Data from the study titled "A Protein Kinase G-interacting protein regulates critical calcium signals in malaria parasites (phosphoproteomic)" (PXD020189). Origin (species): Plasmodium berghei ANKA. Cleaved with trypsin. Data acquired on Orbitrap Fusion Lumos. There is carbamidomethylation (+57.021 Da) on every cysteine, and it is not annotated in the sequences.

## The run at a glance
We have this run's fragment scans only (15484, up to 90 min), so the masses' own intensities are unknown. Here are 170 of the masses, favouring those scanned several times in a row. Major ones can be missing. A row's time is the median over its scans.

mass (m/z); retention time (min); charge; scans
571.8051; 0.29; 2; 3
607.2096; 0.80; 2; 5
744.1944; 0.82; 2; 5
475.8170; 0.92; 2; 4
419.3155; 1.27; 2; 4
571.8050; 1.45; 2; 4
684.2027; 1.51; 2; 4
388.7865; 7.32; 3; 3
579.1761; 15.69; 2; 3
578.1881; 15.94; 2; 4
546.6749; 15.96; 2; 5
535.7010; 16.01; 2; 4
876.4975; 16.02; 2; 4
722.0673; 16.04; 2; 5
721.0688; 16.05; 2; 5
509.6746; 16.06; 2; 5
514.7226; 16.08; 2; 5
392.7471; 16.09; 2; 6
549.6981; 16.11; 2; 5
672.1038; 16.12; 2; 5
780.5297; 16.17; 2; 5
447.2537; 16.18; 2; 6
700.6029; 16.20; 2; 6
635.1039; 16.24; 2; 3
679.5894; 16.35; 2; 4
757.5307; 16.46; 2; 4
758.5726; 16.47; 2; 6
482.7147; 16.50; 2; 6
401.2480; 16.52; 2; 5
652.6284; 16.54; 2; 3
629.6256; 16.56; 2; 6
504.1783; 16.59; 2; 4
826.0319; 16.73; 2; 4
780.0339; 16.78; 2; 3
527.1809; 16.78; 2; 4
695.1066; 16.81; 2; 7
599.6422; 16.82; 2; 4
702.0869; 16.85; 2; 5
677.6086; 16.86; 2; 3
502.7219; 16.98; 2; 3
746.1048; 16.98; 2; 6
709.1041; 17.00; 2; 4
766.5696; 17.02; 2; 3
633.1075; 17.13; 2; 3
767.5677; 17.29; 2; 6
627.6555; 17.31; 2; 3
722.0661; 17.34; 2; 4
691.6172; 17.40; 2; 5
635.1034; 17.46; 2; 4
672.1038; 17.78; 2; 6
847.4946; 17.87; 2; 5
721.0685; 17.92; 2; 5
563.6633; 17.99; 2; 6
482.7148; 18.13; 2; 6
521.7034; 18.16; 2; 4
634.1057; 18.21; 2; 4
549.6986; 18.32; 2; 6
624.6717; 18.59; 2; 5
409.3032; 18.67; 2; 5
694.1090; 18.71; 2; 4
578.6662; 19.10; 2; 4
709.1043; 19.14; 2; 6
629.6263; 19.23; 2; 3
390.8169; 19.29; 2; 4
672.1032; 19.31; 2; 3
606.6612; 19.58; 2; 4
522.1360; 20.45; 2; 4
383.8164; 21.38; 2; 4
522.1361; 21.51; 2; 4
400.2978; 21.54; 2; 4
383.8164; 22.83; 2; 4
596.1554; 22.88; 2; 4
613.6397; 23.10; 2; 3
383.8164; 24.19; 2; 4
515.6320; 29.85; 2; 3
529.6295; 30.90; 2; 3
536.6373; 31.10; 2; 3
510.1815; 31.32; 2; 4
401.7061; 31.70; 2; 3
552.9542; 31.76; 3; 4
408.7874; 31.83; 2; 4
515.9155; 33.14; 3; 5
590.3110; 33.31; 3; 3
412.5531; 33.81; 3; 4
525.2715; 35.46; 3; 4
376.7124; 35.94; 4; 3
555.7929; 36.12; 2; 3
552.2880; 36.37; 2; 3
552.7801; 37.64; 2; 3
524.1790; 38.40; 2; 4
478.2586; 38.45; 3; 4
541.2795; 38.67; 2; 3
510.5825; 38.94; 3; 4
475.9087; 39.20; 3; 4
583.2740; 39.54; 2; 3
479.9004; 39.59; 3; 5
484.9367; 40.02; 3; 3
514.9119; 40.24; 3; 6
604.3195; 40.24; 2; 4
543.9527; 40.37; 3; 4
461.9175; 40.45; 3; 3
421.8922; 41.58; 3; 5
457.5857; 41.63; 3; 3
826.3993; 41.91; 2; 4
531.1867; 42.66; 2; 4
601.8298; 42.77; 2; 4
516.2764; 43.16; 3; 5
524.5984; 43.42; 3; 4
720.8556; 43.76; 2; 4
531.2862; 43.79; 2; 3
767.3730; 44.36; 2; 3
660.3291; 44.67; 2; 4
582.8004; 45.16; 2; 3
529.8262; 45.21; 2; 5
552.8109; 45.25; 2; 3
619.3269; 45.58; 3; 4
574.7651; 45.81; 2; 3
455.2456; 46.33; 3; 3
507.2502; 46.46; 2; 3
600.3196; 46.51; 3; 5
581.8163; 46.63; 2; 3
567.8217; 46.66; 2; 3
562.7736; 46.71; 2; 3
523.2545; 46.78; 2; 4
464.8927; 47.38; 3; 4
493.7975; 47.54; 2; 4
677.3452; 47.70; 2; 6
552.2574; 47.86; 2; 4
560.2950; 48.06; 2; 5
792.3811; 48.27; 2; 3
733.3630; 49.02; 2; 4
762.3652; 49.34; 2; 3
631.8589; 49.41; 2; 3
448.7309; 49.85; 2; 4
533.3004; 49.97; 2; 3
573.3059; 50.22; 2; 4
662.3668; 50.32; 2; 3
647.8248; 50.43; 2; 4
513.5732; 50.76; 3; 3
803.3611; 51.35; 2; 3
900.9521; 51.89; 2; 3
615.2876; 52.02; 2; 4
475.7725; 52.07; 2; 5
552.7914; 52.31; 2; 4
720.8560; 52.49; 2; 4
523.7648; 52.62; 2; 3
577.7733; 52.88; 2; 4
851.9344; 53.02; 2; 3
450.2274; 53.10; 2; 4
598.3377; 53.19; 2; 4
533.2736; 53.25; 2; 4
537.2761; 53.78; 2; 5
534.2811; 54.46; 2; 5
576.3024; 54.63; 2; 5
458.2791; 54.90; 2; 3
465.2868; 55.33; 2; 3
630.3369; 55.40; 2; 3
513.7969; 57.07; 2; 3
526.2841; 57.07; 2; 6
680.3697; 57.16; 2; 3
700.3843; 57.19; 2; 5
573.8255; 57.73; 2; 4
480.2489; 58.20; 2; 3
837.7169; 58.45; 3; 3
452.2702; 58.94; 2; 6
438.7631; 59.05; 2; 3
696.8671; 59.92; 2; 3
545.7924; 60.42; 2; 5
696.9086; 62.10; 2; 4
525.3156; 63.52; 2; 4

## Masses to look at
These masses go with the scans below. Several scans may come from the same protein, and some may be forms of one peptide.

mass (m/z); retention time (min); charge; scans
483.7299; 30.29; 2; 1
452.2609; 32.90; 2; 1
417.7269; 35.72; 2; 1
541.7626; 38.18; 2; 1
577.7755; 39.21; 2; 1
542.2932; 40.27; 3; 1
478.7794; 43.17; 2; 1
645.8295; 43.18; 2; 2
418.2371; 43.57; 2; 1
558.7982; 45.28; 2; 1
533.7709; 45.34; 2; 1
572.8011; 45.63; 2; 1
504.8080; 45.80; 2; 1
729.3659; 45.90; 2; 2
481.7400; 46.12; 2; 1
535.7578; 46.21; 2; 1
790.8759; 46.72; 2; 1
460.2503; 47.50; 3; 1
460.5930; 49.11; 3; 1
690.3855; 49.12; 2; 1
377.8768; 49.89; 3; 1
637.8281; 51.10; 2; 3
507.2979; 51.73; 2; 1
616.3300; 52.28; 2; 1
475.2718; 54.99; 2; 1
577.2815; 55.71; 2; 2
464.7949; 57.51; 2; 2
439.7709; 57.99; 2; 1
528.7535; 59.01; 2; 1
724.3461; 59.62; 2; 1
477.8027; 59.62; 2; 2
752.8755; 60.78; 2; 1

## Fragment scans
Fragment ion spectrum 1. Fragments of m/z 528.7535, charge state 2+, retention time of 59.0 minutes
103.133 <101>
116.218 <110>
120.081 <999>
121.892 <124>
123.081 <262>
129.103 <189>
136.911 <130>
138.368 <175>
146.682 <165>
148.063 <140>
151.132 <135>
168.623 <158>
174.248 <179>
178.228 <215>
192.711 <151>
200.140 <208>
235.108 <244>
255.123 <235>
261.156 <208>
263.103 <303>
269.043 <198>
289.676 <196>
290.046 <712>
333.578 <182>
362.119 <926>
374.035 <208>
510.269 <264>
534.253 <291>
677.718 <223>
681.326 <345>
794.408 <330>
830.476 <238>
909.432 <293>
Explained peaks: 120.081: F immonium, 681.326: y6, 794.408: y7, 263.103: b2, 909.432: y8, 534.253: y5, 235.108: a2, 261.156: y2, 129.103: y1-H2O
Candidate: FDLFDASNK
Confidence: confident
Alternatives: n/a
From: Phospholipid scramblase (PLSCR, A0A509AGE2)

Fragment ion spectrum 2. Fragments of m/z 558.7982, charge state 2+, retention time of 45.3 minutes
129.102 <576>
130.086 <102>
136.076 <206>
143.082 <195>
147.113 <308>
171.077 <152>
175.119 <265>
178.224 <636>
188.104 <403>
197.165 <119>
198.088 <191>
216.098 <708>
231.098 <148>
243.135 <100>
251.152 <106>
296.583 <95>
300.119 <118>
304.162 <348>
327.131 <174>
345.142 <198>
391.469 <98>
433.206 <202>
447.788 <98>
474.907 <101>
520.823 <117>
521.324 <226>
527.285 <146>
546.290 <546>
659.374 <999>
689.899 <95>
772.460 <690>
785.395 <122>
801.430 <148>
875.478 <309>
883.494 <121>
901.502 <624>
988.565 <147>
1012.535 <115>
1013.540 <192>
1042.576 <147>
Explained peaks: 659.374: y5, 216.098: b2, 772.460: y6, 901.502: y7, 546.290: y4, 188.104: a2, 304.162: y2, 175.119: y1, 433.206: y3, 345.142: b3, 198.088: b2-H2O, 327.131: b3-H2O, 231.098: internal TE, 883.494: y7-H2O, 243.135: internal EI
Candidate: NTEIIIEER
Confidence: confident
Alternatives: n/a
From: Uncharacterized protein (PBANKA_1125300, A0A509AMI9)

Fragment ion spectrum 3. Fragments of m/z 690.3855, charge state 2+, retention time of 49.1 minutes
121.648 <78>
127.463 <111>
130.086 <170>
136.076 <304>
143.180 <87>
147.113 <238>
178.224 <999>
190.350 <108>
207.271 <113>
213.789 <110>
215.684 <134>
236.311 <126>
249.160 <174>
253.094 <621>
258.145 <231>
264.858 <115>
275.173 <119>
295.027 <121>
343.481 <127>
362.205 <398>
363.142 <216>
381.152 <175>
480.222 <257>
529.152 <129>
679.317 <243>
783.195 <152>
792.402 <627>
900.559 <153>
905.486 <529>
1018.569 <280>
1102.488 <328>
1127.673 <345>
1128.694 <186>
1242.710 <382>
Explained peaks: 792.402: b7, 253.094: b2, 905.486: b8, 362.205: y3, 1242.710: y11, 1127.673: y10, 1018.569: b9, 480.222: b4, 679.317: b6, 147.113: y1, 258.145: y2-NH3, 363.142: b3-H2O, 381.152: b3, 130.086: y1-NH3, 900.559: y8, 275.173: y2
Candidate: HDQVQALLLSQK
Confidence: confident
Alternatives: n/a
From: Importin-7, putative (PBANKA_0803600, A0A509AHZ1)

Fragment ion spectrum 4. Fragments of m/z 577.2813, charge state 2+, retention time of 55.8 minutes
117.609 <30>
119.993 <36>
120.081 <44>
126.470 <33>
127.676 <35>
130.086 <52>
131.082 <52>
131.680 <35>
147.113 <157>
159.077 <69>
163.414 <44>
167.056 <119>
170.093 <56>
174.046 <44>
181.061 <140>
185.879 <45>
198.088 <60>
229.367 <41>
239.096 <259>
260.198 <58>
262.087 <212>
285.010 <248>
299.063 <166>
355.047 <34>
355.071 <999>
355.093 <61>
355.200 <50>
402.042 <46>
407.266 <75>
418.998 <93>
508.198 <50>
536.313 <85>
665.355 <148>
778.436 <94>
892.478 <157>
Explained peaks: 262.087: b2, 147.113: y1, 892.478: y7, 665.355: y5, 778.436: y6, 536.313: y4, 407.266: y3, 198.088: b2-CH4SO, 260.198: y2, 130.086: y1-NH3, 120.081: F immonium
Candidate: NM(ox)NIEEFLK
Confidence: confident
Alternatives: n/a
From: Importin-7, putative (PBANKA_0803600, A0A509AHZ1)

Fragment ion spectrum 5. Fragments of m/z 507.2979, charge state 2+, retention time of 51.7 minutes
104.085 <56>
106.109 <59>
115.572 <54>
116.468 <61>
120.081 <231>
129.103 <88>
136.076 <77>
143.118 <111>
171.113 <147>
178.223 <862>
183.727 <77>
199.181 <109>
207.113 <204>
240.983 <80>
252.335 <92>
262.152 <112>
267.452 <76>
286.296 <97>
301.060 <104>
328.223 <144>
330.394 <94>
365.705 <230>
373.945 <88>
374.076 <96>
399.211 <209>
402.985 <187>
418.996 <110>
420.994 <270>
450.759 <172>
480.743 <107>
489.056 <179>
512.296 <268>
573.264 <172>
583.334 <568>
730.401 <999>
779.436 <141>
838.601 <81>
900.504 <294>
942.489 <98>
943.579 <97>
Explained peaks: 730.401: y6, 583.334: y5, 900.504: y8, 512.296: y4, 120.081: F immonium, 365.705: y6(2+), 399.211: y3, 450.759: y8(2+), 171.113: b2, 262.152: y2, 143.118: a2
Candidate: LGIFALHSR
Confidence: confident
Alternatives: n/a
From: Importin-7, putative (PBANKA_0803600, A0A509AHZ1)

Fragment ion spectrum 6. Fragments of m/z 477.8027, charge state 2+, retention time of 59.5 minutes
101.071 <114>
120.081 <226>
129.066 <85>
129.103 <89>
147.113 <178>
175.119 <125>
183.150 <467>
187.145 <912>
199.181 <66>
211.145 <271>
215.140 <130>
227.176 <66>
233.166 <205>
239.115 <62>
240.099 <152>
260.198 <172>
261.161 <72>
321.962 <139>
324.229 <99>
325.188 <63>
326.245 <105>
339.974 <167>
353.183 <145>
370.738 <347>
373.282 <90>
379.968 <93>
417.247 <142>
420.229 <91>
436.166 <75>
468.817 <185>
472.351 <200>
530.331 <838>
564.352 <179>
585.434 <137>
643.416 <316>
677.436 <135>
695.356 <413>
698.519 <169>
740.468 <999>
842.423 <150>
Explained peaks: 740.468: y6, 187.145: a2, 530.331: y4, 183.150: internal IP-CO, 370.738: y6(2+), 643.416: y5, 211.145: internal IP, 417.247: y3, 215.140: b2, 175.119: y1, 324.229: internal IPI, 227.176: internal IL, 199.181: internal IL-CO
Candidate: TIPILIER
Confidence: confident
Alternatives: n/a
From: Importin-7, putative (PBANKA_0803600, A0A509AHZ1)
Another precursor seems to contribute: QQLIVILK, 2+, precursor 477.82. Ions: 147.113: y1, 260.198: y2, 373.282: y3, 472.351: y4, 585.434: y5, 698.519: y6

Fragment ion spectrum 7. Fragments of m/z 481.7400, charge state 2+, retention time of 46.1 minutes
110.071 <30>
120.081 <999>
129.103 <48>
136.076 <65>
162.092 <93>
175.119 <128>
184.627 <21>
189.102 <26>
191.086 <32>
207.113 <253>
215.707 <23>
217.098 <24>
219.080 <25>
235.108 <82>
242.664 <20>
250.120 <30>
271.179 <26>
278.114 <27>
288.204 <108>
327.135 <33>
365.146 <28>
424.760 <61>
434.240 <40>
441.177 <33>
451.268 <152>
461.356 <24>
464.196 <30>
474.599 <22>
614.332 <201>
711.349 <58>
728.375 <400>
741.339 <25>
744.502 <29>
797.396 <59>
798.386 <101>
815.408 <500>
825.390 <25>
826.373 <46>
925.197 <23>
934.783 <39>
Explained peaks: 120.081: F immonium, 815.408: y6, 728.375: y5, 207.113: a2, 614.332: y4, 451.268: y3, 175.119: y1, 288.204: y2, 798.386: y6-NH3, 235.108: b2, 136.076: Y immonium, 797.396: y6-H2O, 711.349: y5-NH3, 434.240: y3-NH3, 441.177: internal NYY, 327.135: internal YY, 250.120: internal NY-CO, 365.146: internal SNY, 278.114: internal NY, 271.179: y2-NH3, 217.098: b2-H2O
Candidate: FSNYYLR
Confidence: confident
Alternatives: n/a
From: Phospholipid scramblase (PLSCR, A0A509AGE2)

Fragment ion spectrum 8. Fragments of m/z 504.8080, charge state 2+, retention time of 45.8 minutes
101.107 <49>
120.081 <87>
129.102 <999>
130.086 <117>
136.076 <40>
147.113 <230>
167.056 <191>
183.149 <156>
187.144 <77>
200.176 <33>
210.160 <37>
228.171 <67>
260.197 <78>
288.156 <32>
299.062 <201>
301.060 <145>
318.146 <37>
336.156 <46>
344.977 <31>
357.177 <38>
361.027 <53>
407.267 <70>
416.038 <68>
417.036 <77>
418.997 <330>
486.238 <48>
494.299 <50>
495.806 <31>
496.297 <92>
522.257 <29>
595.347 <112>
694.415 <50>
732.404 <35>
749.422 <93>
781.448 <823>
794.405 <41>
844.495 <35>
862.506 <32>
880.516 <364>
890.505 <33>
Explained peaks: 129.102: y1-H2O, 781.448: y7, 880.516: y8, 147.113: y1, 130.086: y1-NH3, 595.347: y5, 749.422: b7, 496.297: precursor-NH3(2+), 120.081: F immonium, 260.197: y2, 407.267: y3, 228.171: b2, 494.299: y4, 694.415: y6, 101.107: a1, 336.156: internal TSF, 318.146: internal TSF-H2O, 210.160: b2-H2O, 844.495: b8-H2O, 200.176: a2, 288.156: internal SVT, 862.506: b8, 495.806: precursor-H2O(2+)
Candidate: KVSVTSFIK
Confidence: confident
Alternatives: n/a
From: Importin-7, putative (PBANKA_0803600, A0A509AHZ1)

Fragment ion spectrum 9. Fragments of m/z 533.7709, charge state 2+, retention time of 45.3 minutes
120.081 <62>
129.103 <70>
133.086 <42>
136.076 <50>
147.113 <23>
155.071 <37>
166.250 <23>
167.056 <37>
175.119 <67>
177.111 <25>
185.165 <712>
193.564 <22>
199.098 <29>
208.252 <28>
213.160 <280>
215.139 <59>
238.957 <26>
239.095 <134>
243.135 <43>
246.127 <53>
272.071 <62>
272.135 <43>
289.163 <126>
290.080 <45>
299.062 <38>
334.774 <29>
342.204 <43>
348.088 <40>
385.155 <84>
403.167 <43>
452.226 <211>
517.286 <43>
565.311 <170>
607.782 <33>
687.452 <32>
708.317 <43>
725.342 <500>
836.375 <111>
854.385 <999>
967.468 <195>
Explained peaks: 854.385: y6, 185.165: a2, 725.342: y5, 213.160: b2, 452.226: y3, 967.468: y7, 565.311: y4, 289.163: y2, 836.375: y6-H2O, 385.155: internal LEC-H2O, 175.119: y1, 272.071: internal EC-H2O, 215.139: internal LE-CO, 136.076: Y immonium, 290.080: internal EC, 272.135: y2-NH3, 342.204: b3, 403.167: internal LEC, 708.317: y5-NH3, 243.135: internal LE
Candidate: VLECLYNR
Confidence: confident
Alternatives: n/a
From: Importin-7, putative (PBANKA_0803600, A0A509AHZ1)

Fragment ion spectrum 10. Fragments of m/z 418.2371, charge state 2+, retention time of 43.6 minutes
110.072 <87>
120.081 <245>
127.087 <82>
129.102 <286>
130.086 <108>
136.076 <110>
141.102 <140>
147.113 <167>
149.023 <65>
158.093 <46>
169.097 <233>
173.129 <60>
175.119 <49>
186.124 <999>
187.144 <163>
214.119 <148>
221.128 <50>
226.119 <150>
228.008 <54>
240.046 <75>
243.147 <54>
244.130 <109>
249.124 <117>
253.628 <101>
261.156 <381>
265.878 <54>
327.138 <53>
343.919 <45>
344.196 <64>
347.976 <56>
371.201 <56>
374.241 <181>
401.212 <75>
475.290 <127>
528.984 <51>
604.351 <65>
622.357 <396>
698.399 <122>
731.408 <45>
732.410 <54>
Explained peaks: 186.124: a2, 622.357: y5, 261.156: y2, 129.102: y1-H2O, 120.081: F immonium, 374.241: y3, 147.113: y1, 214.119: b2, 475.290: y4, 249.124: internal FT, 244.130: y2-NH3, 130.086: y1-NH3, 604.351: y5-H2O, 243.147: y2-H2O, 221.128: internal FT-CO
Candidate: NVFTINK
Confidence: probable
Alternatives: n/a
From: RNA-binding protein, putative (PBANKA_0937200.2, A0A509AMJ8)

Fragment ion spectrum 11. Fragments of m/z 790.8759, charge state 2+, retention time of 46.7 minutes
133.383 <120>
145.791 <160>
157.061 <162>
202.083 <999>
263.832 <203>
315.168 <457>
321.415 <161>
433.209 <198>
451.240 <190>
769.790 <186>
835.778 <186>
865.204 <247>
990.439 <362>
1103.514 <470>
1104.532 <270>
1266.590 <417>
Explained peaks: 202.083: b2, 315.168: b3, 1266.590: y10, 990.439: y8
Candidate: SNLYIDENEENIK
Confidence: probable
Alternatives: n/a
From: Phosphatidylinositol transfer protein, putative (PBANKA_1363800, A0A509ATR7)

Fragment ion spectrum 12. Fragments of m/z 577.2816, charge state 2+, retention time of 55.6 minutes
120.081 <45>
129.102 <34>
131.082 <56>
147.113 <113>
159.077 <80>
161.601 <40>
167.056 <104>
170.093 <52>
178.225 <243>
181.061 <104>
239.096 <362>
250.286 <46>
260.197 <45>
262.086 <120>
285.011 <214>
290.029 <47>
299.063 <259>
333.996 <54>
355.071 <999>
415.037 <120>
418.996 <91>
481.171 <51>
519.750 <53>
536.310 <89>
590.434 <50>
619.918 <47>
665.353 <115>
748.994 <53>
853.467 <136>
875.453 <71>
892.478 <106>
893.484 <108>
Same precursor as scan 4 and at about the same time. The peaks in common include scan 4's b2, y1, y2, y4, y5 and y7.
Explained peaks: 262.086: b2, 665.353: y5, 147.113: y1, 893.484: y7+i, 892.478: y7, 536.310: y4, 875.453: y7-NH3, 120.081: F immonium, 260.197: y2, 129.102: y1-H2O
Candidate: NM(ox)NIEEFLK
Confidence: confident
Alternatives: n/a
From: Importin-7, putative (PBANKA_0803600, A0A509AHZ1)

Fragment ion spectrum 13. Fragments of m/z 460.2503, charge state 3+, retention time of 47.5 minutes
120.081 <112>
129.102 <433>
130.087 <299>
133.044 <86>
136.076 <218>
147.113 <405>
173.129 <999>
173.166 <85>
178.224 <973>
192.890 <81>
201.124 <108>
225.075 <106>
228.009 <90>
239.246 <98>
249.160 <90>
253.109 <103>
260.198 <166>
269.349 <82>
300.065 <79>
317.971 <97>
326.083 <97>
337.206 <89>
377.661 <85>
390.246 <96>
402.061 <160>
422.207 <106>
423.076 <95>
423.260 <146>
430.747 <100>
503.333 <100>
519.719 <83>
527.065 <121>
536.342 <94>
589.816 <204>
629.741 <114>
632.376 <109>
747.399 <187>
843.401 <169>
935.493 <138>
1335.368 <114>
Explained peaks: 173.129: a2, 129.102: y1-H2O, 147.113: y1, 130.087: y1-NH3, 136.076: Y immonium, 589.816: y9(2+), 843.401: b7, 260.198: y2, 423.260: y3, 935.493: y7, 120.081: F immonium, 201.124: b2, 422.207: b7(2+), 536.342: y4, 337.206: y5(2+)
Candidate: SLDKFDHIYIK
Confidence: confident
Alternatives: n/a
From: Long-chain-fatty-acid--CoA ligase (PBANKA_1239900, A0A509AMI2)

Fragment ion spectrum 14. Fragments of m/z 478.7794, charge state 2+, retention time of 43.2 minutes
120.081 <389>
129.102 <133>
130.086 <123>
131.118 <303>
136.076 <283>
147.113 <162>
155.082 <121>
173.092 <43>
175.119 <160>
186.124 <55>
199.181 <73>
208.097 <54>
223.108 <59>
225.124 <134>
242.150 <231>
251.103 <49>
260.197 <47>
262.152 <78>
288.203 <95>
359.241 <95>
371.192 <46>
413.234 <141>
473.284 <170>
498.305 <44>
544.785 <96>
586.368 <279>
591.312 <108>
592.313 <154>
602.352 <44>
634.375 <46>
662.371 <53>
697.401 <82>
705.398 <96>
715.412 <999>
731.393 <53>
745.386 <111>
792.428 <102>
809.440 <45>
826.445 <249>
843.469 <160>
Explained peaks: 715.412: y6, 586.368: y5, 826.445: y7-NH3, 242.150: b2, 473.284: y4, 843.469: y7, 175.119: y1, 413.234: y7-H2O(2+), 225.124: b2-NH3, 288.203: y2, 359.241: y3, 697.401: y6-H2O, 371.192: b3
Candidate: LQELNAIR
Confidence: confident
Alternatives: n/a
From: Importin-7, putative (PBANKA_0803600, A0A509AHZ1)

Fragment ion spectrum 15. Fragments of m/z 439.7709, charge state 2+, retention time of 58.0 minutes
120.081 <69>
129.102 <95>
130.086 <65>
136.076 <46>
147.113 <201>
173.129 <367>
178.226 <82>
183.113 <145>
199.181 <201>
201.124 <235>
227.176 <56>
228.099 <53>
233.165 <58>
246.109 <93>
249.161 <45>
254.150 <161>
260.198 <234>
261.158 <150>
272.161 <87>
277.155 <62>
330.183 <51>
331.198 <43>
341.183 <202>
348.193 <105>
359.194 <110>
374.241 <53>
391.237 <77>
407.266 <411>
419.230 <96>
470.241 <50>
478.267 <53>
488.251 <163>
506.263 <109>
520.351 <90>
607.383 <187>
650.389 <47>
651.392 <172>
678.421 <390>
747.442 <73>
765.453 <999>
Explained peaks: 765.453: y7, 407.266: y3, 678.421: y6, 173.129: a2, 201.124: b2, 260.198: y2, 341.183: b4-H2O, 147.113: y1, 607.383: y5, 254.150: b3-H2O, 183.113: b2-H2O, 359.194: b4, 348.193: internal SIF, 419.230: internal ASIF, 129.102: y1-H2O, 246.109: internal SAS, 520.351: y4, 272.161: b3, 747.442: y7-H2O, 120.081: F immonium, 130.086: y1-NH3, 228.099: internal SAS-H2O, 330.183: internal SIF-H2O, 331.198: y6-NH3(2+)
Candidate: ISASIFLK
Confidence: confident
Alternatives: n/a
From: Importin-7, putative (PBANKA_0803600, A0A509AHZ1)

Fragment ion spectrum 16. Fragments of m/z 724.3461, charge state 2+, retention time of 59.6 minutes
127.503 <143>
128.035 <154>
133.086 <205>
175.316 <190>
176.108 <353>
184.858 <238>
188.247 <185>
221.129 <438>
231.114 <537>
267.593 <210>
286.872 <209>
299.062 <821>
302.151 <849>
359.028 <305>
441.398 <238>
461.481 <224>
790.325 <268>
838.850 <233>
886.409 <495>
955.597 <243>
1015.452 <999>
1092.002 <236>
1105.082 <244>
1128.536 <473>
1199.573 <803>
Explained peaks: 1015.452: y8, 302.151: b3-H2O, 1199.573: y10, 231.114: b2-H2O, 886.409: y7, 1128.536: y9, 221.129: a2
Candidate: FTAIENSEFFSR
Confidence: probable
Alternatives: n/a
From: Phospholipid scramblase (PLSCR, A0A509AGE2)

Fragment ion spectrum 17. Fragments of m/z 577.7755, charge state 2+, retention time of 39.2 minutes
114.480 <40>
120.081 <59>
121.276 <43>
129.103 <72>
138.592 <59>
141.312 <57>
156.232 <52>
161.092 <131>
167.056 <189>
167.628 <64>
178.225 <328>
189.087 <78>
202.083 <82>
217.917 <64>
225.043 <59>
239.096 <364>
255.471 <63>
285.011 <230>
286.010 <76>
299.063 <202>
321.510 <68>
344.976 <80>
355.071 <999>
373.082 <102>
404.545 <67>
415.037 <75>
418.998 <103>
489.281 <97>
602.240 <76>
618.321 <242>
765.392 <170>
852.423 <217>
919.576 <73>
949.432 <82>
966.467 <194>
Explained peaks: 618.321: y5, 852.423: y7, 966.467: y8, 765.392: y6, 161.092: a2, 489.281: y4, 949.432: y8-NH3, 189.087: b2, 120.081: F immonium
Candidate: TSNSFENSLR
Confidence: confident
Alternatives: n/a
From: Importin-7, putative (PBANKA_0803600, A0A509AHZ1)

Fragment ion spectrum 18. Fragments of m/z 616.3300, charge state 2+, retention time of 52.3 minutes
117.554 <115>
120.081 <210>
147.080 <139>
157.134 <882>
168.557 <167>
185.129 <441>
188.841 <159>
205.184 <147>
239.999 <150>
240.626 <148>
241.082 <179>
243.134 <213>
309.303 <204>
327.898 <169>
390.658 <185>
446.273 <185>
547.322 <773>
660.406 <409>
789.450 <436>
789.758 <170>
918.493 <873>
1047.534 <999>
Explained peaks: 1047.534: y9, 157.134: a2, 918.493: y8, 547.322: y5, 185.129: b2, 789.450: y7, 660.406: y6, 243.134: internal LE, 446.273: y4
Candidate: ALEEEITTGLR
Confidence: confident
Alternatives: n/a
From: H(+)-transporting two-sector ATPase (PBANKA_1410400, A0A509ARF6)

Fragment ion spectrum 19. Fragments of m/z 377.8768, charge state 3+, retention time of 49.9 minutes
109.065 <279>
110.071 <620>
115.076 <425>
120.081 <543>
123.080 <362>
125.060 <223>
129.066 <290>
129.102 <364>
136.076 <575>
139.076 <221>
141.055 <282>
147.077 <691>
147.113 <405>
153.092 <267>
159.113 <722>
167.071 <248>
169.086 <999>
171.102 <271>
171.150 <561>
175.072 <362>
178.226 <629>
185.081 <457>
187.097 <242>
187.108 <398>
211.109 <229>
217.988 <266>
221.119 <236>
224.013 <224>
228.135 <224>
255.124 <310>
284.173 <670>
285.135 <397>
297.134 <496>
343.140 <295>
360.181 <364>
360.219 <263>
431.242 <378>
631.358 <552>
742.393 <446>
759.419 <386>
Explained peaks: 147.077: a2, 284.173: y2, 110.071: H immonium, 631.358: y5, 120.081: F immonium, 742.393: y6-NH3, 147.113: y1, 759.419: y6, 431.242: y3, 129.102: y1-H2O, 175.072: b2
Candidate: SSVVQSLFHK
Confidence: confident
Alternatives: n/a
From: Long-chain-fatty-acid--CoA ligase (PBANKA_1239900, A0A509AMI2)

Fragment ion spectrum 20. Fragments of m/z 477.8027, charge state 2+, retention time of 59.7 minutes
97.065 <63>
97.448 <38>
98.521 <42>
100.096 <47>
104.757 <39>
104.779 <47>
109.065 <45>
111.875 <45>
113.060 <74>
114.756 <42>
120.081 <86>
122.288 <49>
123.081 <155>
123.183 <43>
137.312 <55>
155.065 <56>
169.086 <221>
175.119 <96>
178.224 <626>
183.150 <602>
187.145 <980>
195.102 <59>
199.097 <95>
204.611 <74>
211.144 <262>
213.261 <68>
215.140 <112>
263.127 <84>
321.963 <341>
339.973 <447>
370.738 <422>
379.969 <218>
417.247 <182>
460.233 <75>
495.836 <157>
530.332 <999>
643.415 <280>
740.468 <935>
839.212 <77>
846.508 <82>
The same precursor as scan 6 and at about the same time. The peaks in common include that scan's b2, y1, y3, y4, y5, y6 and y6(2+).
Explained peaks: 530.332: y4, 187.145: a2, 740.468: y6, 183.150: internal IP-CO, 370.738: y6(2+), 643.415: y5, 211.144: internal IP, 417.247: y3, 215.140: b2, 175.119: y1
Candidate: TIPILIER
Confidence: confident
Alternatives: n/a
From: Importin-7, putative (PBANKA_0803600, A0A509AHZ1)

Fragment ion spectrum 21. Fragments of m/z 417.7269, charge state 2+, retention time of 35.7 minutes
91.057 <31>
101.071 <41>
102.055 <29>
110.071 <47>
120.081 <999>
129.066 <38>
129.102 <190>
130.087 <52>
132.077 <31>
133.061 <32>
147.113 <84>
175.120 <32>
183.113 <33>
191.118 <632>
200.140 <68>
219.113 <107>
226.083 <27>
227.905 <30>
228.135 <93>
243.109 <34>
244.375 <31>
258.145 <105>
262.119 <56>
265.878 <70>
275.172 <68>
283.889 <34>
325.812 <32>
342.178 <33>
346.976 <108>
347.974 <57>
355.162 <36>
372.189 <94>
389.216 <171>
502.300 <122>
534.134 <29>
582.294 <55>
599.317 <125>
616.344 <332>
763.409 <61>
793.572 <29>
Explained peaks: 120.081: F immonium, 191.118: a2, 616.344: y5, 129.102: y1-H2O, 389.216: y3, 599.317: y5-NH3, 502.300: y4, 219.113: b2, 258.145: y2-NH3, 372.189: y3-NH3, 228.135: internal NL, 147.113: y1, 275.172: y2, 200.140: internal NL-CO, 763.409: y6, 262.119: internal FN, 130.087: y1-NH3, 101.071: Q immonium, 243.109: internal NQ, 342.178: internal NLN
Candidate: AFNLNQK
Confidence: confident
Alternatives: n/a
From: RNA-binding protein, putative (PBANKA_0937200.2, A0A509AMJ8)

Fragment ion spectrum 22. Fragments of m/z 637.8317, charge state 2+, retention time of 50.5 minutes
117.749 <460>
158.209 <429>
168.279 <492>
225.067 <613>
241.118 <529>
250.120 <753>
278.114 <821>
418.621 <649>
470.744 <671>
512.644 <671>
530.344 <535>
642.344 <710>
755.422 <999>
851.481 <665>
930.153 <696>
Explained peaks: 755.422: y6, 278.114: b2, 250.120: a2, 642.344: y5, 851.481: y7-NH3
Candidate: NYEIILNHMK
Confidence: probable
Alternatives: n/a
From: Importin-7, putative (PBANKA_0803600, A0A509AHZ1)

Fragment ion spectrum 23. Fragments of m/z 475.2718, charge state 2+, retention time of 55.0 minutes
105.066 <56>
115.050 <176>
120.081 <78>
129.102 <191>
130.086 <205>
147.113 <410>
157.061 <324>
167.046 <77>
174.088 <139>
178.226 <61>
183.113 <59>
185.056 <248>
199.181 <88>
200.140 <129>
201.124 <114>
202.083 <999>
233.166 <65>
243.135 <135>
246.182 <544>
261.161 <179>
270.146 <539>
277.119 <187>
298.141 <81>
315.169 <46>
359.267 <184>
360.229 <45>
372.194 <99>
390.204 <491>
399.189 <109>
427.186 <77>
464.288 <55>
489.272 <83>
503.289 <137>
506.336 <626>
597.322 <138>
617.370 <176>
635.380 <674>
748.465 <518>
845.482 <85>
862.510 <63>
Explained peaks: 202.083: b2, 635.380: y5, 506.336: y4, 246.182: y2, 748.465: y6, 390.204: internal IEF, 147.113: y1, 185.056: b2-NH3, 130.086: y1-NH3, 129.102: y1-H2O, 277.119: internal EF, 359.267: y3, 261.161: internal FL, 617.370: y5-H2O, 174.088: a2, 503.289: internal IEFL, 243.135: internal IE, 372.194: internal IEF-H2O, 845.482: y7-NH3, 489.272: internal EFLV, 298.141: b3-NH3, 120.081: F immonium, 427.186: b4-NH3, 233.166: internal FL-CO, 862.510: y7, 315.169: b3, 360.229: internal FLV
Candidate: SNIEFLVK
Confidence: confident
Alternatives: n/a
From: Importin-7, putative (PBANKA_0803600, A0A509AHZ1)

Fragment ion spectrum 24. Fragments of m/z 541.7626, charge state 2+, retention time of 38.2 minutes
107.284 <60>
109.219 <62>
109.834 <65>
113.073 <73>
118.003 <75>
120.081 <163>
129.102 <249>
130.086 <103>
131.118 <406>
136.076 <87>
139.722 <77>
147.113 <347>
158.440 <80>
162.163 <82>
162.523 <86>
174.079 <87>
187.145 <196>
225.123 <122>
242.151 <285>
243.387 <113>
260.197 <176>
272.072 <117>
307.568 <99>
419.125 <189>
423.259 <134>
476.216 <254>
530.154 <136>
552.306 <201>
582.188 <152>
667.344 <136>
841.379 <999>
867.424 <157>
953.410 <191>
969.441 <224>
Explained peaks: 841.379: y6, 147.113: y1, 242.151: b2, 476.216: y7-H2O(2+), 129.102: y1-H2O, 969.441: y7, 552.306: y4, 419.125: internal CEE, 260.197: y2, 582.188: internal CEEY, 423.259: y3, 225.123: b2-NH3, 130.086: y1-NH3, 136.076: Y immonium
Candidate: IQCEEYLK
Confidence: confident
Alternatives: n/a
From: Importin-7, putative (PBANKA_0803600, A0A509AHZ1)

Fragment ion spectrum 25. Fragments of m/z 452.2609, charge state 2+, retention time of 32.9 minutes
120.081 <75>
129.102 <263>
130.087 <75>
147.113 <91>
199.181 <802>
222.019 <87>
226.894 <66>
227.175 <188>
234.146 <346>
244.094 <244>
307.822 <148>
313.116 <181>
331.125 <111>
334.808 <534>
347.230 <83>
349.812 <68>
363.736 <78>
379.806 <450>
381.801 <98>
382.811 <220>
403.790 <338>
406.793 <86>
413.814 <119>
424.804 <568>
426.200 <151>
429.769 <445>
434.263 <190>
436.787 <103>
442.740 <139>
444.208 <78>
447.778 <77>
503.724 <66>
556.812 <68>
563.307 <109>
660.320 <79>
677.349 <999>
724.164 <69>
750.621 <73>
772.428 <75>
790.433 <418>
Explained peaks: 677.349: y6, 199.181: a2, 790.433: y7, 234.146: y2, 129.102: y1-H2O, 244.094: internal NE, 434.263: y4, 227.175: b2, 313.116: internal NES-H2O, 331.125: internal NES, 563.307: y5, 147.113: y1, 347.230: y3, 660.320: y6-NH3, 444.208: internal INES, 772.428: y7-H2O, 130.087: y1-NH3
Candidate: IINESISK
Confidence: confident
Alternatives: n/a
From: RNA-binding protein, putative (PBANKA_0937200.2, A0A509AMJ8)

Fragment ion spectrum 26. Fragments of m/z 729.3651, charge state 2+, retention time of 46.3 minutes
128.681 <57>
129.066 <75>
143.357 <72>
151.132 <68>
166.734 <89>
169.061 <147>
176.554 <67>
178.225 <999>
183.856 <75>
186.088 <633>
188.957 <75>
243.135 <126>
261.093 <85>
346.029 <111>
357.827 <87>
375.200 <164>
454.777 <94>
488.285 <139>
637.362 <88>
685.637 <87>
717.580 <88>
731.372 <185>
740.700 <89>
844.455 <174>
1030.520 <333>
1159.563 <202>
Explained peaks: 186.088: b2, 1030.520: y9, 1159.563: y10, 731.372: y6, 844.455: y7, 375.200: y3, 169.061: b2-NH3, 488.285: y4, 243.135: internal LE
Candidate: GQLEGEINELNNK
Confidence: confident
Alternatives: n/a
From: Uncharacterized protein (PBANKA_1125300, A0A509AMI9)

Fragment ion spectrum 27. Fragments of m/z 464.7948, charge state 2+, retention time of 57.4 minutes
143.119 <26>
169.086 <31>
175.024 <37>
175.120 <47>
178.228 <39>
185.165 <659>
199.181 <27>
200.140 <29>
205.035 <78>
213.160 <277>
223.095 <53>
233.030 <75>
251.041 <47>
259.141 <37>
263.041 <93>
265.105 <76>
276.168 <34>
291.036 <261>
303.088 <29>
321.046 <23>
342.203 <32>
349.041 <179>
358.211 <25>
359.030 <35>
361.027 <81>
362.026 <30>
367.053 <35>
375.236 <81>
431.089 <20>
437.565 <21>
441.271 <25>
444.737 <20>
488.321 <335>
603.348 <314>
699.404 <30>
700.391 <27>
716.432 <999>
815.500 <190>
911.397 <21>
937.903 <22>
Explained peaks: 716.432: y6, 185.165: a2, 488.321: y4, 603.348: y5, 213.160: b2, 815.500: y7, 375.236: y3, 175.120: y1, 259.141: y2-NH3, 276.168: y2, 342.203: internal LDI, 699.404: y6-NH3, 358.211: y3-NH3, 441.271: b4
Candidate: IVLDIVTR
Confidence: confident
Alternatives: n/a
From: Importin-7, putative (PBANKA_0803600, A0A509AHZ1)

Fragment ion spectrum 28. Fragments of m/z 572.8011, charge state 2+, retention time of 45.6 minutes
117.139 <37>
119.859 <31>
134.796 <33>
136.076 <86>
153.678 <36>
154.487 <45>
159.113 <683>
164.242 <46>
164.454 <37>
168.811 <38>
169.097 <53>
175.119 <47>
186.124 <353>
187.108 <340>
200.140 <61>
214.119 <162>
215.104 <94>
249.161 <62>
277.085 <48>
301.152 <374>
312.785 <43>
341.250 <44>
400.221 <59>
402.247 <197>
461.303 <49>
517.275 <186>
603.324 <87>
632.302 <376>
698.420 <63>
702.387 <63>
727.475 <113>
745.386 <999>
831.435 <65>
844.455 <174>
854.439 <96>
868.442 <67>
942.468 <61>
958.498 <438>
Explained peaks: 745.386: y6, 159.113: a2, 958.498: y8, 632.302: y5, 301.152: b3, 186.124: internal VN-CO, 187.108: b2, 402.247: y3, 517.275: y4, 844.455: y7, 214.119: internal VN, 400.221: b4, 169.097: b2-H2O, 175.119: y1
Candidate: SVNVIDDNIR
Confidence: confident
Alternatives: n/a
From: Importin-7, putative (PBANKA_0803600, A0A509AHZ1)

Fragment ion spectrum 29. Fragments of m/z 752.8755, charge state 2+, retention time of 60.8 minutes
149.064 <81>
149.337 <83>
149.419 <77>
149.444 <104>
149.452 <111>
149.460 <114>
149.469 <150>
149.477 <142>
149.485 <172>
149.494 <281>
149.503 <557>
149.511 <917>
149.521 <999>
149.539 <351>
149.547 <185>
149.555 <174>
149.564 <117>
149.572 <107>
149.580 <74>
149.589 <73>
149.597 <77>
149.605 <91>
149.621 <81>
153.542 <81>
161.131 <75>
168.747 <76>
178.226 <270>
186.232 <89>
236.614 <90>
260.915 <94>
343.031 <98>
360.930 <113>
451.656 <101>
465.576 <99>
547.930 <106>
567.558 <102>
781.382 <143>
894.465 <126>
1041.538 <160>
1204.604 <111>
Explained peaks: 1041.538: y8, 781.382: y6, 894.465: y7, 1204.604: y9
Candidate: ATQYFINIYSER
Confidence: probable
Alternatives: n/a
From: Importin-7, putative (PBANKA_0803600, A0A509AHZ1)

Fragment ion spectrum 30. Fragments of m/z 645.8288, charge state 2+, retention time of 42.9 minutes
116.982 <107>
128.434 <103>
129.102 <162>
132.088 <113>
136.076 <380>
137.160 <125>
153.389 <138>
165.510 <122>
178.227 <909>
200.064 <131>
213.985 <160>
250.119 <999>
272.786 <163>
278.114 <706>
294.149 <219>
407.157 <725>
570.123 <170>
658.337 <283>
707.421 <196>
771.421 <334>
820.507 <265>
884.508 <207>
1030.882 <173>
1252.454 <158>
Against scan 22, this peptide measures about 15.99 Da heavier. Recurring here: scan 22's b2. Moved by the same mass: that scan's y5 to 658.337, y6 to 771.421.
Explained peaks: 250.119: a2, 407.157: b3, 278.114: b2, 136.076: Y immonium, 771.421: y6, 658.337: y5, 820.507: y7-CH4SO, 294.149: y2, 884.508: y7, 707.421: y6-CH4SO, 129.102: y1-H2O
Candidate: NYEIILNHM(ox)K
Confidence: confident
Alternatives: n/a
From: Importin-7, putative (PBANKA_0803600, A0A509AHZ1)

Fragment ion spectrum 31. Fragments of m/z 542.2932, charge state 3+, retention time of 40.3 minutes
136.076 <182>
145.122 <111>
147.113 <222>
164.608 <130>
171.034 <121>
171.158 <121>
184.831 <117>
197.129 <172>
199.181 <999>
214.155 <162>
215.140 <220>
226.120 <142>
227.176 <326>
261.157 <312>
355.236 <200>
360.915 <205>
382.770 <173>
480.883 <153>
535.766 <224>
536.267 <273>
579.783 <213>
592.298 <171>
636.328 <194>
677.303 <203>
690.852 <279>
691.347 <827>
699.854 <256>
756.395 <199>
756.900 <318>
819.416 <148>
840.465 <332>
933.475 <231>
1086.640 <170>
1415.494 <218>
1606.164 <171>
Explained peaks: 199.181: a2, 691.347: y12-NH3(2+), 227.176: b2, 756.900: y13(2+)+i, 261.157: y2, 690.852: y12-H2O(2+), 536.267: y9(2+)+i, 699.854: y12(2+), 933.475: y8, 535.766: y9(2+), 147.113: y1, 355.236: b3, 756.395: y13(2+), 592.298: y5, 819.416: y7
Candidate: LLQISHNNIETTNK
Confidence: confident
Alternatives: n/a
From: Uncharacterized protein (PBANKA_1125300, A0A509AMI9)

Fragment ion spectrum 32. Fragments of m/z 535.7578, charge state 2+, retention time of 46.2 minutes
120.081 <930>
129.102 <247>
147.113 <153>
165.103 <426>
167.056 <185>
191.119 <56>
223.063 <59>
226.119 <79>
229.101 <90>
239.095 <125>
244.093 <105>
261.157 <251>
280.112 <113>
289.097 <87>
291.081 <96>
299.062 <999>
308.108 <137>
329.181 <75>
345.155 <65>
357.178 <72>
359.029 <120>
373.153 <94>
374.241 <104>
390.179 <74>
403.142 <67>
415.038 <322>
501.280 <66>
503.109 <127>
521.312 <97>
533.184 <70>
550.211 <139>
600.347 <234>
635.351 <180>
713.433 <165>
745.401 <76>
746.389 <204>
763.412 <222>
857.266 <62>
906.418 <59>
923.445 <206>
Explained peaks: 120.081: F immonium, 261.157: y2, 129.102: y1-H2O, 763.412: y6, 923.445: y7, 746.389: y6-NH3, 635.351: y5, 147.113: y1, 550.211: b4, 308.108: b2, 280.112: a2, 374.241: y3, 521.312: y4, 289.097: internal CQ, 390.179: internal QNF, 533.184: b4-NH3, 403.142: internal CQN, 906.418: y7-NH3
Candidate: FCQNFLNK
Confidence: confident
Alternatives: n/a
From: Importin-7, putative (PBANKA_0803600, A0A509AHZ1)
Another precursor seems to contribute: GADIIVATPGR, 2+, precursor 535.30. Ions: 244.093: b3, 357.178: b4, 501.280: y5, 600.347: y6, 713.433: y7

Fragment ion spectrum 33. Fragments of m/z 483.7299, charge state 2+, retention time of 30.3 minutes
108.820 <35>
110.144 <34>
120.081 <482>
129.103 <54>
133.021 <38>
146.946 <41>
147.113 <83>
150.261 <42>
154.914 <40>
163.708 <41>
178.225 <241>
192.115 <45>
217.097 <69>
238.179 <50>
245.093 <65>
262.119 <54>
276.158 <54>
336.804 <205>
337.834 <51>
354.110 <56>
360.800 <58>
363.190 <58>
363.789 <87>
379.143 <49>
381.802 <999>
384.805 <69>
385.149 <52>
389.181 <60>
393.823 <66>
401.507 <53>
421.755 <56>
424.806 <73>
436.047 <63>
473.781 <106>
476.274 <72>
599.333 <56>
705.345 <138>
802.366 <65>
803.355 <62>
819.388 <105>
Explained peaks: 120.081: F immonium, 705.345: y6, 819.388: y7, 147.113: y1, 476.274: y4, 802.366: y7-NH3, 245.093: b2-NH3, 363.190: y3, 262.119: b2, 276.158: y2, 129.103: y1-H2O
Candidate: FNNDLSEK
Confidence: confident
Alternatives: n/a
From: Importin-7, putative (PBANKA_0803600, A0A509AHZ1)

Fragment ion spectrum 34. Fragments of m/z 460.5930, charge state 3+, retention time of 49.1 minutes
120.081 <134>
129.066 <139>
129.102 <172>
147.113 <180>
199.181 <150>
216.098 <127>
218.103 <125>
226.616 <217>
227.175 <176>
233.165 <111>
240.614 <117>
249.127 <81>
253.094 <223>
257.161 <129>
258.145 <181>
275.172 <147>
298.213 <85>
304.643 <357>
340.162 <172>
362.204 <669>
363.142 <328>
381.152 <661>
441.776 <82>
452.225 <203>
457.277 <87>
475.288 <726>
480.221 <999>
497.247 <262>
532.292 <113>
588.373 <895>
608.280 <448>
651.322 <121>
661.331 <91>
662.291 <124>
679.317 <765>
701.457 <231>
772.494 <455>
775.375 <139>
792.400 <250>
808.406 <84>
The same neutral mass as scan 3, at another charge and at about the same time. Shared peaks include scan 3's b2, b3, b4, b6, b7, y1, y2 and y3.
Explained peaks: 480.221: b4, 588.373: y5, 679.317: b6, 475.288: y4, 362.204: y3, 381.152: b3, 772.494: y7, 608.280: b5, 304.643: b5(2+), 363.142: b3-H2O, 792.400: b7, 701.457: y6, 253.094: b2, 452.225: a4, 258.145: y2-NH3, 147.113: y1, 227.175: internal LL, 340.162: b6(2+), 129.102: y1-H2O, 199.181: internal LL-CO, 275.172: y2, 775.375: b7-NH3, 257.161: y2-H2O, 216.098: internal SQ, 662.291: b6-NH3, 651.322: a6, 240.614: b4(2+), 457.277: y4-H2O, 298.213: internal ALL, 441.776: y8-H2O(2+)
Candidate: HDQVQALLLSQK
Confidence: confident
Alternatives: n/a
From: Importin-7, putative (PBANKA_0803600, A0A509AHZ1)

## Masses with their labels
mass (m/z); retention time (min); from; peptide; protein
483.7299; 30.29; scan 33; FNNDLSEK; Importin-7, putative (A0A509AHZ1)
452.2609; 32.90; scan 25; IINESISK; RNA-binding protein, putative (A0A509AMJ8)
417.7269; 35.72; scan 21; AFNLNQK; RNA-binding protein, putative (A0A509AMJ8)
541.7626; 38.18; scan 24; IQCEEYLK; Importin-7, putative (A0A509AHZ1)
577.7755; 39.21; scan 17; TSNSFENSLR; Importin-7, putative (A0A509AHZ1)
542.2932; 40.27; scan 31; LLQISHNNIETTNK; Uncharacterized protein (A0A509AMI9)
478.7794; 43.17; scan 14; LQELNAIR; Importin-7, putative (A0A509AHZ1)
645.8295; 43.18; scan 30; NYEIILNHM(ox)K; Importin-7, putative (A0A509AHZ1)
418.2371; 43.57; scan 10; NVFTINK; RNA-binding protein, putative (A0A509AMJ8)
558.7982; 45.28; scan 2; NTEIIIEER; Uncharacterized protein (A0A509AMI9)
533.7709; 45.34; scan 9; VLECLYNR; Importin-7, putative (A0A509AHZ1)
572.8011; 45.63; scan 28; SVNVIDDNIR; Importin-7, putative (A0A509AHZ1)
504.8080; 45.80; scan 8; KVSVTSFIK; Importin-7, putative (A0A509AHZ1)
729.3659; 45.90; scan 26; GQLEGEINELNNK; Uncharacterized protein (A0A509AMI9)
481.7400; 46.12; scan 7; FSNYYLR; PLSCR
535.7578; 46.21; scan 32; FCQNFLNK; Importin-7, putative (A0A509AHZ1)
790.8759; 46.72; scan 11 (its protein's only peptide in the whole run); SNLYIDENEENIK; Phosphatidylinositol transfer protein, putative (A0A509ATR7) (rests on one peptide)
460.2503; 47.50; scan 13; SLDKFDHIYIK; Long-chain-fatty-acid--CoA ligase (A0A509AMI2)
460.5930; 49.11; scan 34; HDQVQALLLSQK; Importin-7, putative (A0A509AHZ1)
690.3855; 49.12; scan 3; HDQVQALLLSQK; Importin-7, putative (A0A509AHZ1)
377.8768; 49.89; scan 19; SSVVQSLFHK; Long-chain-fatty-acid--CoA ligase (A0A509AMI2)
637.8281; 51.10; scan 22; NYEIILNHMK; Importin-7, putative (A0A509AHZ1)
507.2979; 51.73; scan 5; LGIFALHSR; Importin-7, putative (A0A509AHZ1)
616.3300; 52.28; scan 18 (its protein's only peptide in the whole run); ALEEEITTGLR; H(+)-transporting two-sector ATPase (A0A509ARF6) (rests on one peptide)
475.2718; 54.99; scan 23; SNIEFLVK; Importin-7, putative (A0A509AHZ1)
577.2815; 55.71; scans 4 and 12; NM(ox)NIEEFLK; Importin-7, putative (A0A509AHZ1)
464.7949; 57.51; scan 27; IVLDIVTR; Importin-7, putative (A0A509AHZ1)
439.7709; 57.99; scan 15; ISASIFLK; Importin-7, putative (A0A509AHZ1)
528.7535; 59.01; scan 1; FDLFDASNK; PLSCR
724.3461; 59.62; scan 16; FTAIENSEFFSR; PLSCR
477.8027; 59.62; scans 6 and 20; TIPILIER; Importin-7, putative (A0A509AHZ1)
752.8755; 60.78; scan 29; ATQYFINIYSER; Importin-7, putative (A0A509AHZ1)

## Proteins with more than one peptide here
- Scans 1, 7 and 16: 3 peptides of Phospholipid scramblase (PLSCR, A0A509AGE2). These scans cover residues 250-261, 333-341 and 366-372 of its 431 residues.
- Scans 2, 26 and 31: 3 peptides of Uncharacterized protein (PBANKA_1125300, A0A509AMI9). These scans cover residues 320-328, 679-691 and 729-742 of its 906 residues.
- Scans 3, 4, 5, 6, 8, 9, 12, 14, 15, 17, 20, 22, 23, 24, 27, 28, 29, 30, 32, 33 and 34: 17 peptides of Importin-7, putative (PBANKA_0803600, A0A509AHZ1). These scans cover residues 26-33, 51-68, 263-270, 283-298, 349-356, 394-402, 479-486, 493-501, 542-551, 583-590, 652-661, 797-804, 847-858, 870-878 and 918-929 of its 1227 residues.
- Scans 10, 21 and 25: 3 peptides of RNA-binding protein, putative (PBANKA_0937200.2, A0A509AMJ8). These scans cover residues 222-228, 415-422 and 506-512 of its 1279 residues.
- Scans 13 and 19: 2 peptides of Long-chain-fatty-acid--CoA ligase (PBANKA_1239900, A0A509AMI2). These scans cover residues 179-189 and 355-364 of its 674 residues.